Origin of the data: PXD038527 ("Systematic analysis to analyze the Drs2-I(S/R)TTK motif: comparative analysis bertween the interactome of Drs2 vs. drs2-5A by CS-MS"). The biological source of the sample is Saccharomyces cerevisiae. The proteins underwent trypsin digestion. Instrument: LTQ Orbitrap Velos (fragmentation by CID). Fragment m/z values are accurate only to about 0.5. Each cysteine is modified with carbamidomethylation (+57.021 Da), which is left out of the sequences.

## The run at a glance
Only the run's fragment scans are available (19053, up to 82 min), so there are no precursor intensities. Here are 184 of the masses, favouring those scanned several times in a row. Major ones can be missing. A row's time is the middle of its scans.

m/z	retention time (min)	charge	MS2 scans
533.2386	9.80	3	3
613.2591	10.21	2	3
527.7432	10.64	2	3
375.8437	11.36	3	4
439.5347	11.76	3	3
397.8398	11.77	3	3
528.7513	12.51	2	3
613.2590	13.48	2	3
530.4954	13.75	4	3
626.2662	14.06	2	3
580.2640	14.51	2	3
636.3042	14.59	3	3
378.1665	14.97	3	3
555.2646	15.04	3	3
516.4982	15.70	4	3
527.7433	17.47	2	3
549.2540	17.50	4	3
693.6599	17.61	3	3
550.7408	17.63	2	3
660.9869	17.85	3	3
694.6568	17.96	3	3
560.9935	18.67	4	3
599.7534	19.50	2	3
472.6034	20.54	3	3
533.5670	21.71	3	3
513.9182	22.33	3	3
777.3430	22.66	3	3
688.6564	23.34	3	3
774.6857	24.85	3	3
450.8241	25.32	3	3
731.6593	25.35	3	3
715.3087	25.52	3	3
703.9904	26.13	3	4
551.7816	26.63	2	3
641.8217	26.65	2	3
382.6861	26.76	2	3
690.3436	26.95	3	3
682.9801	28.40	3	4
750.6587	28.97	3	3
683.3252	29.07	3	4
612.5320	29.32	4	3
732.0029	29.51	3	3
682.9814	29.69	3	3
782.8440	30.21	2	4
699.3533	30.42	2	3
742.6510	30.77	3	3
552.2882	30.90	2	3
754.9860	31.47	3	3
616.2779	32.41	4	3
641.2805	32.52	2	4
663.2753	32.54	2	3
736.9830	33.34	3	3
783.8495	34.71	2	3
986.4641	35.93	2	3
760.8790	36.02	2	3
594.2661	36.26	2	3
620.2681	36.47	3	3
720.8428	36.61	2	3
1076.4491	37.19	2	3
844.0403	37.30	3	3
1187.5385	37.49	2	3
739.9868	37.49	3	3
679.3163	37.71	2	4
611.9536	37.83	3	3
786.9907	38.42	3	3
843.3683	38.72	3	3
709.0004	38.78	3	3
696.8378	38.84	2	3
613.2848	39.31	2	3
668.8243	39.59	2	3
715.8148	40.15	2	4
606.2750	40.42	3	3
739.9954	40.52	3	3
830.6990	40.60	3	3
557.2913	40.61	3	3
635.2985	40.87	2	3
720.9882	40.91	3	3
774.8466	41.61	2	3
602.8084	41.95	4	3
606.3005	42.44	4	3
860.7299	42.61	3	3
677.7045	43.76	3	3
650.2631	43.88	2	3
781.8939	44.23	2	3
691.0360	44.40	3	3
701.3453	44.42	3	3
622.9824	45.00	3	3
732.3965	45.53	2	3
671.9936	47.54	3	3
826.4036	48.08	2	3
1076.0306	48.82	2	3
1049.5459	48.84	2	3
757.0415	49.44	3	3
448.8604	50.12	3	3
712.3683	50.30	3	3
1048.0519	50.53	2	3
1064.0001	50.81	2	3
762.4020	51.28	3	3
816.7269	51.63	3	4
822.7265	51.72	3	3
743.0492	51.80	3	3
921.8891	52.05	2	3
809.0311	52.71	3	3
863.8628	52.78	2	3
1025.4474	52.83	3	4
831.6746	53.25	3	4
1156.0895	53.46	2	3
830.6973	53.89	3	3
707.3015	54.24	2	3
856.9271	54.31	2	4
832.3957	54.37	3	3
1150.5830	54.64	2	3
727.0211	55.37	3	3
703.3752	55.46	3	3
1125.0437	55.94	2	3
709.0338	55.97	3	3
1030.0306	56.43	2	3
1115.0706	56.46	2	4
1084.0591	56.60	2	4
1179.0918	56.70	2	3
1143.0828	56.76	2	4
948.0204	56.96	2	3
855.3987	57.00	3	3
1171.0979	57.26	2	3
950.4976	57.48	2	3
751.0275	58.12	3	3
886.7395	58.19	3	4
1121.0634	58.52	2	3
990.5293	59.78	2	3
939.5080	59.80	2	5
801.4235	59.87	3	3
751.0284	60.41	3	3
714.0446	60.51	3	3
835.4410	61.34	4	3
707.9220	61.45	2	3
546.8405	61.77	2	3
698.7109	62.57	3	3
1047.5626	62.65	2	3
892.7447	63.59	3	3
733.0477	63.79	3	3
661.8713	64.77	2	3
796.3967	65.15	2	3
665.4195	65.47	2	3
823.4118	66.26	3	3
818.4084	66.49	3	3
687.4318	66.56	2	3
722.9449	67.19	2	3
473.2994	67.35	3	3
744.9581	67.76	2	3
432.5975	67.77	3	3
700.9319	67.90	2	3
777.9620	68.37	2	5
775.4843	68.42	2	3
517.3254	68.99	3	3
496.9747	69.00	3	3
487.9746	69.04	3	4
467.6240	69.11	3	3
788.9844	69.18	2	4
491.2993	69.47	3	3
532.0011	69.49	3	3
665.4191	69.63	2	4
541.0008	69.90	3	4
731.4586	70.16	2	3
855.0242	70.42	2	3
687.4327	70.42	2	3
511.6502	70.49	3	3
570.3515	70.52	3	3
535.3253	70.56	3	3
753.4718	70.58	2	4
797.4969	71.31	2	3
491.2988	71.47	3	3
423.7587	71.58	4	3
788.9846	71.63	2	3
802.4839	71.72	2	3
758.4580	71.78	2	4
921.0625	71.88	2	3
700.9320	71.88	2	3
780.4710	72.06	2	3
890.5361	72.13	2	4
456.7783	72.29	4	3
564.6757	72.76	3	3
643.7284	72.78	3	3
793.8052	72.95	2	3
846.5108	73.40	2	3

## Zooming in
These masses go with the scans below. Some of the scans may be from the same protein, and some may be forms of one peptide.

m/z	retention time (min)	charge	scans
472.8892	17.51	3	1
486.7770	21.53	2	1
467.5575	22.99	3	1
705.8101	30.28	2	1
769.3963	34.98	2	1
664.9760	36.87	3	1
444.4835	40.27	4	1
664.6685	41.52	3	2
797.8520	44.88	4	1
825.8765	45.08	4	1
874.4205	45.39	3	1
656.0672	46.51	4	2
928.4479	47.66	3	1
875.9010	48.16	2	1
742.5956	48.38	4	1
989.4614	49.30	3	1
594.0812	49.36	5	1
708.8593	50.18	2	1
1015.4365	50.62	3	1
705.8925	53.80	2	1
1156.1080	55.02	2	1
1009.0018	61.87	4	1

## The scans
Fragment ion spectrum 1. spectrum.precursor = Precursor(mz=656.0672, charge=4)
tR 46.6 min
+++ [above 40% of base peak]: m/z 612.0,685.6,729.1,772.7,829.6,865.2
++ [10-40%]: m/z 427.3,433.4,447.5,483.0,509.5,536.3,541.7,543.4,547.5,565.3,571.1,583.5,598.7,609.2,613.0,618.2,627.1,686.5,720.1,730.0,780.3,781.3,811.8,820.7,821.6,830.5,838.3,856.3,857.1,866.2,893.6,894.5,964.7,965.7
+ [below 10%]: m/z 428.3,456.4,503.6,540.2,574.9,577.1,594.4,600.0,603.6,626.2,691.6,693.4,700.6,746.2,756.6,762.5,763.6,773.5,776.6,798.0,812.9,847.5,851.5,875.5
Top hit: VIHIN[Deamidated]DSLANSSFGYSDNHISTTK (strong, 90%)
Fragment ions:
b8++	447.5
b9++	483.0
y16+++	577.1
b11++ or y10++	583.5
y11++	612.0
b12++	627.1
y12++	685.6
b6+	693.4
b13++	700.6
y13++ or b14++	729.1
b7-H2O+	762.5
y14++	772.7
b7+	780.3
b7+ M+1	781.3
y15++	829.6
y16++	865.2
b8-H2O+	875.5
b8+	893.6
b8+ M+1	894.5
b9+	964.7
b9+ M+1	965.7

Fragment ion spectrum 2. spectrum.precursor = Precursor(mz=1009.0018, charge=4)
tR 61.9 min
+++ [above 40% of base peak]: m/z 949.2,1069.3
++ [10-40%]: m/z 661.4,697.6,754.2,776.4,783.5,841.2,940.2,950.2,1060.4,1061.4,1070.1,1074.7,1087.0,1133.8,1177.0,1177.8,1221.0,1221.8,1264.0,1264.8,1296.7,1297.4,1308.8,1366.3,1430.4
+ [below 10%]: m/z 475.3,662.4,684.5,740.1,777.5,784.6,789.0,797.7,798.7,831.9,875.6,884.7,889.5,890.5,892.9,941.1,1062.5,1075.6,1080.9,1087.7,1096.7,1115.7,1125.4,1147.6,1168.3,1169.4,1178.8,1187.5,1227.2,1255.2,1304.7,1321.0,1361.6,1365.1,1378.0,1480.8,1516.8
Top hit: VKSEEPIPADTIILSSSEPEGLCYIETANLDGETNLK (strong, 90%)
Fragment ions:
y4+	475.3
y6+	661.4
y6+ M+1	662.4
b13++	697.6
b14++	754.2
y7+	776.4
y7+ M+1	777.5
b7+	783.5
b7+ M+1	784.6
b15++	797.7
b16++	841.2
b17++	884.7
y8+	889.5
y8+ M+1	890.5
b18-H2O++	940.2
b18++	949.2
y19++	1069.3
y10+	1074.7
y10+ M+1	1075.6
y20++	1133.8
b22++	1147.6
y21-H2O++	1168.3
y21++	1177.0
y22++	1221.0
b23++	1227.2
y23-H2O++	1255.2
y23++	1264.0
y12+	1304.7
b24++	1308.8
y24++	1321.0
b25++	1365.1

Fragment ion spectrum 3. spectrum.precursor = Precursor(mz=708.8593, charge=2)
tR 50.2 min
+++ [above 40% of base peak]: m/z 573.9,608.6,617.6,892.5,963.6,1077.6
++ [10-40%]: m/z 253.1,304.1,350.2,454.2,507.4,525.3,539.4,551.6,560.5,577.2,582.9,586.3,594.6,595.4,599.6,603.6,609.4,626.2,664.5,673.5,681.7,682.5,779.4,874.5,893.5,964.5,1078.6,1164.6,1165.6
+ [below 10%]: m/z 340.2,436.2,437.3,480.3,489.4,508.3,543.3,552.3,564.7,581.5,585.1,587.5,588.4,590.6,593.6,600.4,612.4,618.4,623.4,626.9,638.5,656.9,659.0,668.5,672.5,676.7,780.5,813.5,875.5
Top hit: VIHINDSLANSSF (very strong, 99%)
Fragment ions:
y2+	253.1
y3+	340.2
b3+	350.2
y4-H2O+	436.2
y4+	454.2
y5+	525.3
b10++	539.4
b11++	582.9
y6+	638.5
b7+	779.4
b7+ M+1	780.5
b8-H2O+	874.5
b8+	892.5
b8+ M+1	893.5
b9+	963.6
b9+ M+1	964.5
b10+	1077.6
b10+ M+1	1078.6
b11+	1164.6
b11+ M+1	1165.6

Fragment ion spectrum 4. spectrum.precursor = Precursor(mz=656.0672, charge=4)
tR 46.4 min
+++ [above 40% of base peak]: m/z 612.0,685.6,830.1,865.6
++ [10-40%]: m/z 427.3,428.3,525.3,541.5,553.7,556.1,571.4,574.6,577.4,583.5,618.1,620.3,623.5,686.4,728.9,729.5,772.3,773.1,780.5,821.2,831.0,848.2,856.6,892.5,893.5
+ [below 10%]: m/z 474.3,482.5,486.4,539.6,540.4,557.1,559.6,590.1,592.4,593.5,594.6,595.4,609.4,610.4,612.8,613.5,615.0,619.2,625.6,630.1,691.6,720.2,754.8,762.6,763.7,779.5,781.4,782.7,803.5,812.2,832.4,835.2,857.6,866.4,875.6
Same precursor as scan 1 and at about the same time. A modification may sit on another residue here, which would move the fragments between the two sites. Recurring here: scan 1's y11++, y12++, y14++, y15++ and y16++.
Top hit: VIHINDSLAN[Deamidated]SSFGYSDNHISTTK (moderate, 80%); alternatively VIHIN[Deamidated]DSLANSSFGYSDNHISTTK (very weak, 5%); alternatively VIHINDSLANSSFGYSDN[Deamidated]HISTTK (very weak, 5%)
Too few site-determining ions to place the modification firmly.
Fragment ions for the leading candidate:
b5+ or y16+++	577.4
b11++ or y10++	583.5
y11++	612.0
y12++	685.6
y13++ or b14++	728.9
y14++	772.3
b7+	779.5
y15++	830.1
y16++	865.6
b8+	892.5

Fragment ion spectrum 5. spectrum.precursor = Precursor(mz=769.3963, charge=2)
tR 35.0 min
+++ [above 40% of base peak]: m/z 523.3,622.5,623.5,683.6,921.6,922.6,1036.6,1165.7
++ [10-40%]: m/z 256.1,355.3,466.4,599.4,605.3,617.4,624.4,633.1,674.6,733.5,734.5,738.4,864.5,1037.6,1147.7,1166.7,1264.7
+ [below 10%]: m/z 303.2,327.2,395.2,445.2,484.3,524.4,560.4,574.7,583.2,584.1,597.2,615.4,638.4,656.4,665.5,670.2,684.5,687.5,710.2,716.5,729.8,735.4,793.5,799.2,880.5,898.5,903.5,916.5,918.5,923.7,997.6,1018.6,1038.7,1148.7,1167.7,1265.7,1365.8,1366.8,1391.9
Top hit: TATVEDGIEVGYRK (very strong, 99%)
Fragment ions:
b3-H2O+	256.1
y2+	303.2
b4-H2O+	355.3
y3+	466.4
b5-H2O+	484.3
y4+	523.3
y4+ M+1	524.4
b6-H2O+	599.4
b6+	617.4
y5+	622.5
y11++	633.1
b7-H2O+	656.4
y12-H2O++	674.6
y12++	683.6
y6-H2O+	733.5
y7+	864.5
b9-H2O+	898.5
y8-H2O+	903.5
b9+	916.5
y8+	921.6
y8+ M+1	922.6
b10-H2O+	997.6
y9-H2O+	1018.6
y9+	1036.6
y9+ M+1	1037.6
y10-H2O+	1147.7
y10+	1165.7
y10+ M+1	1166.7
y11+	1264.7
y11+ M+1	1265.7
y12+	1365.8
y12+ M+1	1366.8
b13+	1391.9

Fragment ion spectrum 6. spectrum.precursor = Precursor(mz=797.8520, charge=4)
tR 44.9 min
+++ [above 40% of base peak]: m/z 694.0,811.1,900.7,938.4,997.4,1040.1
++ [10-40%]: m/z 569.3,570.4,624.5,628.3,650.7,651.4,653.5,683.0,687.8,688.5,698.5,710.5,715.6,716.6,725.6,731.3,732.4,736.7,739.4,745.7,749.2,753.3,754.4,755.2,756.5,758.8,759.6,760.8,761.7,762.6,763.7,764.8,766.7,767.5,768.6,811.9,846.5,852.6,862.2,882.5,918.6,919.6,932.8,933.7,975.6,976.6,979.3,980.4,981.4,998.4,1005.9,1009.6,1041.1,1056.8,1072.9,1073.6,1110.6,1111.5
Top hit: KGPESFEM[Oxidation]NHYNAVTNNELDDNYLDSR (very strong, 98%)
Fragment ions:
y5+	653.5
b18+++	694.0
b13++	761.7
y6+	767.5
y6+ M+1	768.6
b14++	811.1
y7+	882.5
b23+++	900.7
b16++	918.6
b24+++	938.4
b17++	975.6
b25+++	976.6
y8+	997.4
y8+ M+1	998.4
b18++	1040.1
y9+	1110.6
y9+ M+1	1111.5

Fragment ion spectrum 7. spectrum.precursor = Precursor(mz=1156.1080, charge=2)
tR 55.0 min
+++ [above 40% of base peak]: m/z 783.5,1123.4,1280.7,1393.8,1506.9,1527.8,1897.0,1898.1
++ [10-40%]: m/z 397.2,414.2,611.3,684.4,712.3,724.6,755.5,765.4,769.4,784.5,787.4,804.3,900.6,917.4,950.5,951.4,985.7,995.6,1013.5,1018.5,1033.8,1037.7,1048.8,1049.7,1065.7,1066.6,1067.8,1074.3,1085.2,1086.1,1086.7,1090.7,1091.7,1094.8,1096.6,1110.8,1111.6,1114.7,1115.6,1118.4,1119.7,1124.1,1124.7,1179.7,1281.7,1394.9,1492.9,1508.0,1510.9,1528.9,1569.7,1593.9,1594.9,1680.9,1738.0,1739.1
Top hit: VKSEEPIPADTIILSSSEPEGL (strong, 90%)
Fragment ions:
y4-H2O+	397.2
a7+	755.5
b7-H2O+	765.4
b7+	783.5
b7+ M+1	784.5
y8-H2O+	787.4
b9+	951.4
y10-H2O+	1013.5
b10+	1066.6
b10+ M+1	1067.8
b21++	1090.7
b12+	1280.7
b12+ M+1	1281.7
b13+	1393.8
b13+ M+1	1394.9
b14+	1506.9
b14+ M+1	1508.0
b15+	1593.9
b15+ M+1	1594.9
b16+	1680.9
b18+	1897.0
b18+ M+1	1898.1

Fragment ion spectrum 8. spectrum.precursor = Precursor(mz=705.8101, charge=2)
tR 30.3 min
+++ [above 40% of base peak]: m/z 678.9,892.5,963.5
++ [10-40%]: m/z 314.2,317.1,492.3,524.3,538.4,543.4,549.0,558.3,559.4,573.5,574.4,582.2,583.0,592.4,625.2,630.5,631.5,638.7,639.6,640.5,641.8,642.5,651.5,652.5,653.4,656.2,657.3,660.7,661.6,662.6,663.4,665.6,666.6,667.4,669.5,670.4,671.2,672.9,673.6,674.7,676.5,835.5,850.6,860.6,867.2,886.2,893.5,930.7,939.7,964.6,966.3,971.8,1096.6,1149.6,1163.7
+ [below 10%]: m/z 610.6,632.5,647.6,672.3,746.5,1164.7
Top hit: SCSIAGHCYIDK (very strong, 99%)
Fragment ions:
b3-H2O+	317.1
y4+	538.4
b6-H2O+	558.3
y6+	835.5
y7+	892.5
y7+ M+1	893.5
y8+	963.5
y8+ M+1	964.6
b10+	1149.6
y10+	1163.7
y10+ M+1	1164.7

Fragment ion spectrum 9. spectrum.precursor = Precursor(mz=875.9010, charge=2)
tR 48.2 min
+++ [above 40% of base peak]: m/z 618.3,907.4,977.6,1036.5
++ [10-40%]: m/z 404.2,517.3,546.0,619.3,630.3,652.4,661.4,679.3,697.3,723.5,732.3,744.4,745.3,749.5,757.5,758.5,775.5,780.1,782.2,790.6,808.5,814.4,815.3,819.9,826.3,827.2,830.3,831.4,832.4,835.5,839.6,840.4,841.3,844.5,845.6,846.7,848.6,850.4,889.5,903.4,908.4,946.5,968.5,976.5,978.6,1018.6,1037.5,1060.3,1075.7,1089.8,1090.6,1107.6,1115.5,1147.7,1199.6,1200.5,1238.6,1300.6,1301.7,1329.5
Top hit: SSLYTYEGTMTLNDR (very strong, 99%)
Fragment ions:
y3+	404.2
y4+	517.3
y5+	618.3
y5+ M+1	619.3
b6-H2O+	697.3
y12++ or y6-NH3+	732.3
y6+	749.5
b7-H2O+	826.3
b7-H2O+ M+1	827.2
b7+	844.5
y7+	850.4
y8-H2O+	889.5
y8+	907.4
y8+ M+1	908.4
y9+	1036.5
y9+ M+1	1037.5
b10-H2O+	1115.5
y10+	1199.6
y10+ M+1	1200.5
y11+	1300.6
y11+ M+1	1301.7
b12-H2O+	1329.5

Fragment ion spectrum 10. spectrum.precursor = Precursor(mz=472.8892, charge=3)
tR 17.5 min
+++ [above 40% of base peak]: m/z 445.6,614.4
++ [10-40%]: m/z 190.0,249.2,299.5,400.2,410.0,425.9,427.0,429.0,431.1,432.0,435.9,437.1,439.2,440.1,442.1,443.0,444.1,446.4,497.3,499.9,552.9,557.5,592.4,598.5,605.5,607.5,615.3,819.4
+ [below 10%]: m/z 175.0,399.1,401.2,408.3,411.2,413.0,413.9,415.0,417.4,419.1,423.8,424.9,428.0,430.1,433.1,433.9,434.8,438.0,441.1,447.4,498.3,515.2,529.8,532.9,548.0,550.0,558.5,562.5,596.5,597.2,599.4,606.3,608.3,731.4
Top hit: [Acetyl]-M[Oxidation]NDDRETPPKR (very strong, 99%)
Fragment ions:
y1+	175.0
b1+	190.0
y5++	299.5
y3+	400.2
y3+ M+1	401.2
b6++ or y10+++	410.0
b3+	419.1
y7++	442.1
y4+	497.3
y4+ M+1	498.3
y8++	499.9
y9++ or b9++	557.5
y10++	614.4
b6+	819.4

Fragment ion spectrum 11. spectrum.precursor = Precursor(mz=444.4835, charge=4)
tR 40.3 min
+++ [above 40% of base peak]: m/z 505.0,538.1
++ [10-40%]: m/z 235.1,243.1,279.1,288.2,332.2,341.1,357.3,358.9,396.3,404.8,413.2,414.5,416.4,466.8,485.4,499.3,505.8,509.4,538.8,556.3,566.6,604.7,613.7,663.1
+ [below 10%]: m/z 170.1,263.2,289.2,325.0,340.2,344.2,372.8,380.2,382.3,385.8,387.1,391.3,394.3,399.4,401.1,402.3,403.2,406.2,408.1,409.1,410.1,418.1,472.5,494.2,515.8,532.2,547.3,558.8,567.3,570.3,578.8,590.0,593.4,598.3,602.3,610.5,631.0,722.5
Top hit: YVDHDQIIKPYDLR (strong, 95%)
Fragment ions:
a2+	235.1
b2+	263.2
y2+	288.2
y5++	332.2
y6++	396.3
y11+++	466.8
y12+++	505.0
y8++	509.4
y13+++	538.1
y10++	631.0
y5+	663.1

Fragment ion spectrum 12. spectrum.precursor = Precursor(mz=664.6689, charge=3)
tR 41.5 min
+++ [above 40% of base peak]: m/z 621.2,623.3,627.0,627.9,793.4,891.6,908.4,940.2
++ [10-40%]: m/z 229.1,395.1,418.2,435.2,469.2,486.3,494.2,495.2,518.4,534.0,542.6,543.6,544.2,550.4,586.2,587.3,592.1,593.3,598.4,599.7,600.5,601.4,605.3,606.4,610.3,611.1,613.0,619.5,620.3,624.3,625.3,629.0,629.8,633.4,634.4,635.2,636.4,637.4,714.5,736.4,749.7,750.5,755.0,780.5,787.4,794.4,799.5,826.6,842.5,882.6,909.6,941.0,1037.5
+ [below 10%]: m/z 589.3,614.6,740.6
Top hit: IPEDKTATVEDGIEVGYR (very strong, 99%)
Fragment ions:
y3+	395.1
y4+	494.2
y4+ M+1	495.2
b11++	600.5
y5-H2O+	605.3
y11++	619.5
y5+	623.3
y5+ M+1	624.3
y17+++	627.0
y6+	736.4
y7+	793.4
y7+ M+1	794.4
b15++	799.5
y16++	891.6
y8+	908.4
y17++	940.2
y9+	1037.5

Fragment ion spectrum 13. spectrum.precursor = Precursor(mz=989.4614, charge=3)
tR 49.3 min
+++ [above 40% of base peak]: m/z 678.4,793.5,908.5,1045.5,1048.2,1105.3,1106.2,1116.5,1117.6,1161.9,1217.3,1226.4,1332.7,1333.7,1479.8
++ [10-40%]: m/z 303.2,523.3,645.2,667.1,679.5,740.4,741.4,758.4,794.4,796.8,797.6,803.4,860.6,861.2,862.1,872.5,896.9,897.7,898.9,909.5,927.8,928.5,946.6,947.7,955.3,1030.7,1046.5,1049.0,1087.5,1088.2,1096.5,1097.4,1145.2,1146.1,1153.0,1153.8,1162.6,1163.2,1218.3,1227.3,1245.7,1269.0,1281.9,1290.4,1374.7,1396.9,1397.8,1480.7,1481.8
Top hit: ANSDKELNNSTAEIFSEAHDDFVEKR (very strong, 99%)
Fragment ions:
y2+	303.2
y8++	523.3
b6+	645.2
y11++	667.1
y5+	678.4
y5+ M+1	679.5
b7-H2O+ or y12++	740.4
b7-NH3+	741.4
b7+	758.4
y6+	793.5
y6+ M+1	794.4
y13++	796.8
y22+++	860.6
b8+	872.5
y15++	896.9
y23+++	898.9
y7+	908.5
y7+ M+1	909.5
y24+++	927.8
y16++	947.7
y8+	1045.5
y8+ M+1	1046.5
y18++	1048.2
b20++	1087.5
y19++	1105.3
y9+	1116.5
y9+ M+1	1117.6
b21++	1145.2
y20++	1161.9
y21++	1226.4
y10+ or b12+	1245.7
y22++	1290.4
y11+	1332.7
y11+ M+1	1333.7
b13+	1374.7
b25++	1396.9
y12+	1479.8
y12+ M+1	1480.7

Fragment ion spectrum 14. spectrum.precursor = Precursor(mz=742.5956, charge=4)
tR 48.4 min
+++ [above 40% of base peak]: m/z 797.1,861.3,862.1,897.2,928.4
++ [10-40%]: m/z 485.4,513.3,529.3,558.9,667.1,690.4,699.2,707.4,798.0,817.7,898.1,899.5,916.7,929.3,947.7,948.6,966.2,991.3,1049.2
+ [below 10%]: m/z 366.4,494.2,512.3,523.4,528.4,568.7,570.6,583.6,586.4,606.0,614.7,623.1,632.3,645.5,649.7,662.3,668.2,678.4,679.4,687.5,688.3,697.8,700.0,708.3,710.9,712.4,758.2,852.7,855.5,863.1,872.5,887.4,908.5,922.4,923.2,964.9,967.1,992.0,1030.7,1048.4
Relative to scan 13, the neutral mass is about 0.99 Da heavier. Shared peaks include that scan's b7+, b8+, y5+, y7+, y11++, y13++, y15++ and y16++.
Top hit: ANSDKELNN[Deamidated]STAEIFSEAHDDFVEKR (moderate, 70%); alternatively ANSDKELN[Deamidated]NSTAEIFSEAHDDFVEKR (very weak, 10%)
Too few site-determining ions to place the modification firmly.
Fragment ions for the leading candidate:
y4-H2O+	513.3
y9++	558.9
b6+	645.5
y11++	667.1
y5+	678.4
b19+++	687.5
b7+	758.2
y13++	797.1
y14++	861.3
b16++	862.1
b8+	872.5
y15++	897.2
y7+	908.5
y24+++	928.4
y16++	947.7
y25+++	966.2
y17++	991.3
b19++	1030.7

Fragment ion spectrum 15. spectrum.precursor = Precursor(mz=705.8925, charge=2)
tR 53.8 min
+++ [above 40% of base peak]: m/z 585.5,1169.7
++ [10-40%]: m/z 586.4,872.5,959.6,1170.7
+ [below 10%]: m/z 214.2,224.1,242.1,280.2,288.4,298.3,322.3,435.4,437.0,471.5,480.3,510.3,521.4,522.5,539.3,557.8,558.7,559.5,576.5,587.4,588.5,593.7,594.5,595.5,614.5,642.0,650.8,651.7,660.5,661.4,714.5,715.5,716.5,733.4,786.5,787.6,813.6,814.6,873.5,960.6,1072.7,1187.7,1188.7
Top hit: QIPLSPDQMILR (very strong, 99%)
Fragment ions:
a2+	214.2
b2-H2O+	224.1
b2+	242.1
b3-NH3+	322.3
y8-H2O++	471.5
y8++	480.3
y10-H2O++	576.5
y10++	585.5
y5+	660.5
y5+ M+1	661.4
y7+	872.5
y7+ M+1	873.5
y8+	959.6
y8+ M+1	960.6
y10+	1169.7
y10+ M+1	1170.7

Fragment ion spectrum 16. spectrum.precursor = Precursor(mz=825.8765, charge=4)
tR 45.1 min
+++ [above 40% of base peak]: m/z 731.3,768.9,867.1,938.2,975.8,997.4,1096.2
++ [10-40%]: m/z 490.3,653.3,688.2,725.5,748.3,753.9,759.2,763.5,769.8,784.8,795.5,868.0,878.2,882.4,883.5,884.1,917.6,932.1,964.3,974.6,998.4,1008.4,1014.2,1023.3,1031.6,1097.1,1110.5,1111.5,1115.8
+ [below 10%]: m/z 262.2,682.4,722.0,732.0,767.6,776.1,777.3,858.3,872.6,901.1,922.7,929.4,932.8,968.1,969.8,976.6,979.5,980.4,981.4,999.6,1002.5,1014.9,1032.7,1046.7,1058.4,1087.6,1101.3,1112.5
Relative to scan 6, the neutral mass is about 112.10 Da heavier. Recurring here: that scan's y5+, y6+, y7+, y8+ and y9+. Shifted by that mass, divided by the ion's charge: that scan's b14++ to 867.1 (b15++ here), b16++ to 974.6 (b17++ here), b17++ to 1031.6 (b18++ here), b18++ to 1096.2 (b19++ here), b18+++ to 731.3 (b19+++ here).
Top hit: KKGPESFEMNHYNAVTNNELDDNYLDSR (very strong, 99%)
Fragment ions:
y2+	262.2
y4+	490.3
y5+	653.3
b18+++	688.2
b19+++	731.3
y6+	767.6
b20+++	768.9
y13++	784.8
b15++	867.1
y7+	882.4
b16++	917.6
b24+++	938.2
y24+++	964.3
b17++	974.6
b25+++	975.8
y8-H2O+	979.5
y8-NH3+	980.4
y8+	997.4
y8+ M+1	998.4
y17++	1008.4
b26+++	1014.2
b18++	1031.6
b19++	1096.2
y9+	1110.5
y9+ M+1	1111.5

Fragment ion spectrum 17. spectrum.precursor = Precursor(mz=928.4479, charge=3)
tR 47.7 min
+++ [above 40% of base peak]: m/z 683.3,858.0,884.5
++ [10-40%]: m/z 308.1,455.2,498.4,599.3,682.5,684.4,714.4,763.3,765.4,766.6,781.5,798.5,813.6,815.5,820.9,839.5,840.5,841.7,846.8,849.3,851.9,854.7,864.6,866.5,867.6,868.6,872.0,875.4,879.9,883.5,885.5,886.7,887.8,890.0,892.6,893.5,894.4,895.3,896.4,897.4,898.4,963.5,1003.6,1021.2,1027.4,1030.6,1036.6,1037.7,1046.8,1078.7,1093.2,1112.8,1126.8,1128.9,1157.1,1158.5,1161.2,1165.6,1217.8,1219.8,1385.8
Top hit: VIHINDSLANSSFGYSDNHISTTKY (very strong, 99%)
Fragment ions:
y5+	599.3
y23+++	858.0
b8+	892.6
y8+ or b9+	963.5
b19++	1036.6
y19++	1046.8
b20++	1093.2
y21++	1161.2
y10+	1165.6
y22++	1217.8
y12+	1385.8

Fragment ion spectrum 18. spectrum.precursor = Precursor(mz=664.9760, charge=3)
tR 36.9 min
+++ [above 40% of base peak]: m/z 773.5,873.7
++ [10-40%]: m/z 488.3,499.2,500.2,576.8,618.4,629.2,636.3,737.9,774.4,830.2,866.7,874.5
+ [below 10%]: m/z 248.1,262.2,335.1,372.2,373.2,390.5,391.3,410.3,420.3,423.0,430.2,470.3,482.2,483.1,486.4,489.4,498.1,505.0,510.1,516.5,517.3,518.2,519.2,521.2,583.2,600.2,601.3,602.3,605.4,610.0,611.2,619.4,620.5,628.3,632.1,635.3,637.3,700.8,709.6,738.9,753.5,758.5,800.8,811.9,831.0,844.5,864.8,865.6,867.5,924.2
Top hit: SCSIAGHCYIDKIPEDK (very strong, 99%)
Fragment ions:
b2+	248.1
y2+	262.2
b3+	335.1
y3-H2O+	373.2
y3+	391.3
b4-H2O+	430.2
y4+	488.3
b5+	519.2
y5+	601.3
y16+++	636.3
y11++	709.6
y12++	737.9
y13++	773.5
y14++	830.2
y7+	844.5
b15++	866.7
y15++	873.7

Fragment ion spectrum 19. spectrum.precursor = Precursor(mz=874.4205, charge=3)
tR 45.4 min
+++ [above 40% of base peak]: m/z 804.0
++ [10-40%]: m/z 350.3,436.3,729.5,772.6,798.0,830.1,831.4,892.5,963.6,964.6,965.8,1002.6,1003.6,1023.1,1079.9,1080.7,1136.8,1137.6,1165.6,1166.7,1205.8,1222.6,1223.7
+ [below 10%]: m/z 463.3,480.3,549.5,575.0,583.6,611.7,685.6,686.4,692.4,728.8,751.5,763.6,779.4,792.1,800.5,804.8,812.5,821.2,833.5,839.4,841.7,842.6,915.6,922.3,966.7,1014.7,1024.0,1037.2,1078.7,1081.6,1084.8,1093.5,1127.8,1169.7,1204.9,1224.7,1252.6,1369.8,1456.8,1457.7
Against scan 17, this peptide measures about 162.08 Da lighter. Recurring here: scan 17's b8+ and b20++. Moved by the same mass, divided by the ion's charge: scan 17's y21++ to 1079.9 (y20++ here), y22++ to 1136.8 (y21++ here), y23+++ to 804.0 (y22+++ here).
Top hit: VIHINDSLAN[Deamidated]SSFGYSDNHISTTK (strong, 95%)
Fragment ions:
b3+	350.3
y4+	436.3
b4+	463.3
y5+	549.5
y12++	685.6
b6+	692.4
y13++ or b14++	728.8
a7+	751.5
y14-H2O++	763.6
y14++	772.6
b7+	779.4
y7+	800.5
y22+++	804.0
y15++	830.1
y23+++	841.7
b8+	892.5
y8+	915.6
y17++	922.3
b9+	963.6
b9+ M+1	964.6
y9+	1002.6
y9+ M+1	1003.6
y19++	1023.1
b19++	1037.2
b10+	1078.7
y20++	1079.9
b20++	1093.5
y21-H2O++	1127.8
y21++	1136.8
y10+ or b11+	1165.6
y11+	1222.6
y11+ M+1	1223.7
y12+	1369.8

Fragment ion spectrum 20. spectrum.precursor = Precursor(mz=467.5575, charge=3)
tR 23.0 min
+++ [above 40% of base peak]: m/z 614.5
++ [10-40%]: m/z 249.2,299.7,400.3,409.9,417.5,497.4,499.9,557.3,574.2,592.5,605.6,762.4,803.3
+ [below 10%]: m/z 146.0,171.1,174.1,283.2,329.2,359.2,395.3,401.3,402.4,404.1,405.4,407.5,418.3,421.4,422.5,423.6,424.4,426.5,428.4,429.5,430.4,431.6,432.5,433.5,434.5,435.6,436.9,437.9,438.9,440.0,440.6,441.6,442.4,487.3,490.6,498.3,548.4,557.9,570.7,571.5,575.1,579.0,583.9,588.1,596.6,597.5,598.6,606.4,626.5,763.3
Compared with scan 10, the neutral mass is about 16.00 Da lighter. Shared peaks include that scan's y3+, y4+, y5++, y7++, y8++ and y10++. Shifted by that mass: that scan's b1+ to 174.1, b6+ to 803.3.
Top hit: [Acetyl]-MNDDRETPPKR (very strong, 99%)
Fragment ions:
a1+	146.0
b1+	174.1
y4++	249.2
y5++	299.7
y3+	400.3
y3+ M+1	401.3
b6++	402.4
b10+++ or y10+++	409.9
y7-H2O++	433.5
y7++	442.4
y4+	497.4
y4+ M+1	498.3
y8++	499.9
y9++	557.3
y10-H2O++ or b10-NH3++	605.6
y10++	614.5
b6+	803.3

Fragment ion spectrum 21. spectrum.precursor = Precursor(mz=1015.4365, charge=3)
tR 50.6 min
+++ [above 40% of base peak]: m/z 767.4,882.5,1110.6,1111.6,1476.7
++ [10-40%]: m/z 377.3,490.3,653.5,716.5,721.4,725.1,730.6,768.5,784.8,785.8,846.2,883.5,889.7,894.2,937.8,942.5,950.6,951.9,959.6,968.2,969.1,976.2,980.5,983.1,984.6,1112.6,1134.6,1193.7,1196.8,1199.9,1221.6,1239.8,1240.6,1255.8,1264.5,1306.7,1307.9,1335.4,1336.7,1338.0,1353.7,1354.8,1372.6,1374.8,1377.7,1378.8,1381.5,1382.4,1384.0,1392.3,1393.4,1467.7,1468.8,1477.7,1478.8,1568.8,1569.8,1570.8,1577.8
Against scan 16, this peptide measures about 256.19 Da lighter. The peaks in common include scan 16's y4+, y5+, y6+, y7+, y9+ and y13++. Shifted by that mass, divided by the ion's charge: scan 16's b19++ to 968.2 (b17++ here).
Top hit: GPESFEMNHYNAVTNNELDDNYLDSR (very strong, 99%)
Fragment ions:
y3+	377.3
y4+	490.3
y5+	653.5
y6+	767.4
y6+ M+1	768.5
y13++	784.8
y7+	882.5
y7+ M+1	883.5
b17++	968.2
y8-NH3+	980.5
y9+	1110.6
y9+ M+1	1111.6
b21++	1196.8
y10-H2O+	1221.6
y10+	1239.8
y10+ M+1	1240.6
y21++	1264.5
b11+	1306.7
y11-NH3+	1336.7
y11+	1353.7
y11+ M+1	1354.8
b12+	1377.7
b12+ M+1	1378.8
y23++	1381.5
b24++	1392.3
y12+	1467.7
y12+ M+1	1468.8
b13+	1476.7
b13+ M+1	1477.7
y13+	1568.8
y13+ M+1	1569.8
b14+	1577.8

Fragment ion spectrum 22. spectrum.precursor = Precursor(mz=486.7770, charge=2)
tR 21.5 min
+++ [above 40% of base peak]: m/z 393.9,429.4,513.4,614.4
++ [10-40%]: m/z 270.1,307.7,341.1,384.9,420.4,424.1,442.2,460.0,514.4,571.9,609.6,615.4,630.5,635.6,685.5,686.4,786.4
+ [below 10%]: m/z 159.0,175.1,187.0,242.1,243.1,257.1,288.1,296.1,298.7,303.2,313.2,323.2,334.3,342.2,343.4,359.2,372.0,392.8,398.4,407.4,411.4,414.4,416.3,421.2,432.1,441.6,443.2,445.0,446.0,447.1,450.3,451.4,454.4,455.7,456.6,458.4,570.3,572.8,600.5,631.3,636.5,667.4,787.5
Top hit: N[Deamidated]ATATPIKR (very strong, 99%)
Fragment ions:
a2+	159.0
y1+	175.1
b2+	187.0
b3-H2O+	270.1
b3+	288.1
y2+	303.2
y5++	307.7
b4-H2O+	341.1
b4+	359.2
y7-H2O++	384.9
y7++	393.9
y3+	416.3
y8-H2O++	420.4
y8++	429.4
b5-H2O+	442.2
y4+	513.4
y4+ M+1	514.4
y5+	614.4
y5+ M+1	615.4
y6-H2O+	667.4
y6+	685.5
y6+ M+1	686.4
y7+	786.4
y7+ M+1	787.5

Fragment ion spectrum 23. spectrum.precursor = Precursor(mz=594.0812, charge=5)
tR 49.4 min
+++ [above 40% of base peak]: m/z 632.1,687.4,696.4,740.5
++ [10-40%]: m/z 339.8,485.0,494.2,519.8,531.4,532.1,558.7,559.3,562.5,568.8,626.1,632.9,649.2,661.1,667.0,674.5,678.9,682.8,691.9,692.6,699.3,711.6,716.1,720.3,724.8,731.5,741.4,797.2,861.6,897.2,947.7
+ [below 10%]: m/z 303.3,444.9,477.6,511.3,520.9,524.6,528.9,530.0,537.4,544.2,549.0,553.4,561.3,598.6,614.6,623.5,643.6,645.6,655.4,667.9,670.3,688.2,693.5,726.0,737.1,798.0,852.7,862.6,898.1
Same neutral mass as scan 13, at another charge and at about the same time. Shared peaks include scan 13's y2+, y11++, y13++, y15++ and y16++.
Top hit: ANSDKELNNSTAEIFSEAHDDFVEKR (very strong, 99%)
Fragment ions:
y2+	303.3
y5++	339.8
b9++	494.2
y4+	531.4
b10++	537.4
b12++ or y10++	623.5
y16+++	632.1
y17+++	661.1
y11++	667.0
b19+++ or b13++	687.4
y18+++	699.3
y12++	740.5
y13++	797.2
y14++ or b16++	861.6
y15++	897.2
y16++	947.7

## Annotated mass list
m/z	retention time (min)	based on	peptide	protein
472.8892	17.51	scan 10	[Acetyl]-M[Oxidation]NDDRETPPKR	DRS2
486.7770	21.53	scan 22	N[Deamidated]ATATPIKR	DRS2
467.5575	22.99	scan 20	[Acetyl]-MNDDRETPPKR	DRS2
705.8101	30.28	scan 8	SCSIAGHCYIDK	DRS2
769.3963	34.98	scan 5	TATVEDGIEVGYRK	DRS2
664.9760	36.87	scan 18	SCSIAGHCYIDKIPEDK	DRS2
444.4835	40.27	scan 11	YVDHDQIIKPYDLR	VPS13
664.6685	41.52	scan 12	IPEDKTATVEDGIEVGYR	DRS2
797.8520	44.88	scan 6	KGPESFEM[Oxidation]NHYNAVTNNELDDNYLDSR	DRS2
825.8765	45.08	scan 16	KKGPESFEMNHYNAVTNNELDDNYLDSR	DRS2
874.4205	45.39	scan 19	VIHINDSLAN[Deamidated]SSFGYSDNHISTTK	DRS2
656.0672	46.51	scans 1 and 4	VIHIN[Deamidated]DSLANSSFGYSDNHISTTK	DRS2
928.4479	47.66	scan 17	VIHINDSLANSSFGYSDNHISTTKY	DRS2
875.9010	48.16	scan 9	SSLYTYEGTMTLNDR	DRS2
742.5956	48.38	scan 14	ANSDKELNN[Deamidated]STAEIFSEAHDDFVEKR (site uncertain)	DRS2
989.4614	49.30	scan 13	ANSDKELNNSTAEIFSEAHDDFVEKR	DRS2
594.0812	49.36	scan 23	ANSDKELNNSTAEIFSEAHDDFVEKR	DRS2
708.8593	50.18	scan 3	VIHINDSLANSSF	DRS2
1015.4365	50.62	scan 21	GPESFEMNHYNAVTNNELDDNYLDSR	DRS2
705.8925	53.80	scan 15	QIPLSPDQMILR	DRS2
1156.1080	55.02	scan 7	VKSEEPIPADTIILSSSEPEGL	DRS2
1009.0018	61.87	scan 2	VKSEEPIPADTIILSSSEPEGLCYIETANLDGETNLK	DRS2

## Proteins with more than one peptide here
- Scans 1, 2, 3, 4, 5, 6, 7, 8, 9, 10, 12, 13, 14, 15, 16, 17, 18, 19, 20, 21, 22 and 23: 17 peptides of Phospholipid-transporting ATPase DRS2 (DRS2, P39524). These scans cover residues 1-11, 128-155, 184-208, 273-298, 310-346, 377-403, 429-437 and 574-604 of its 1355 residues.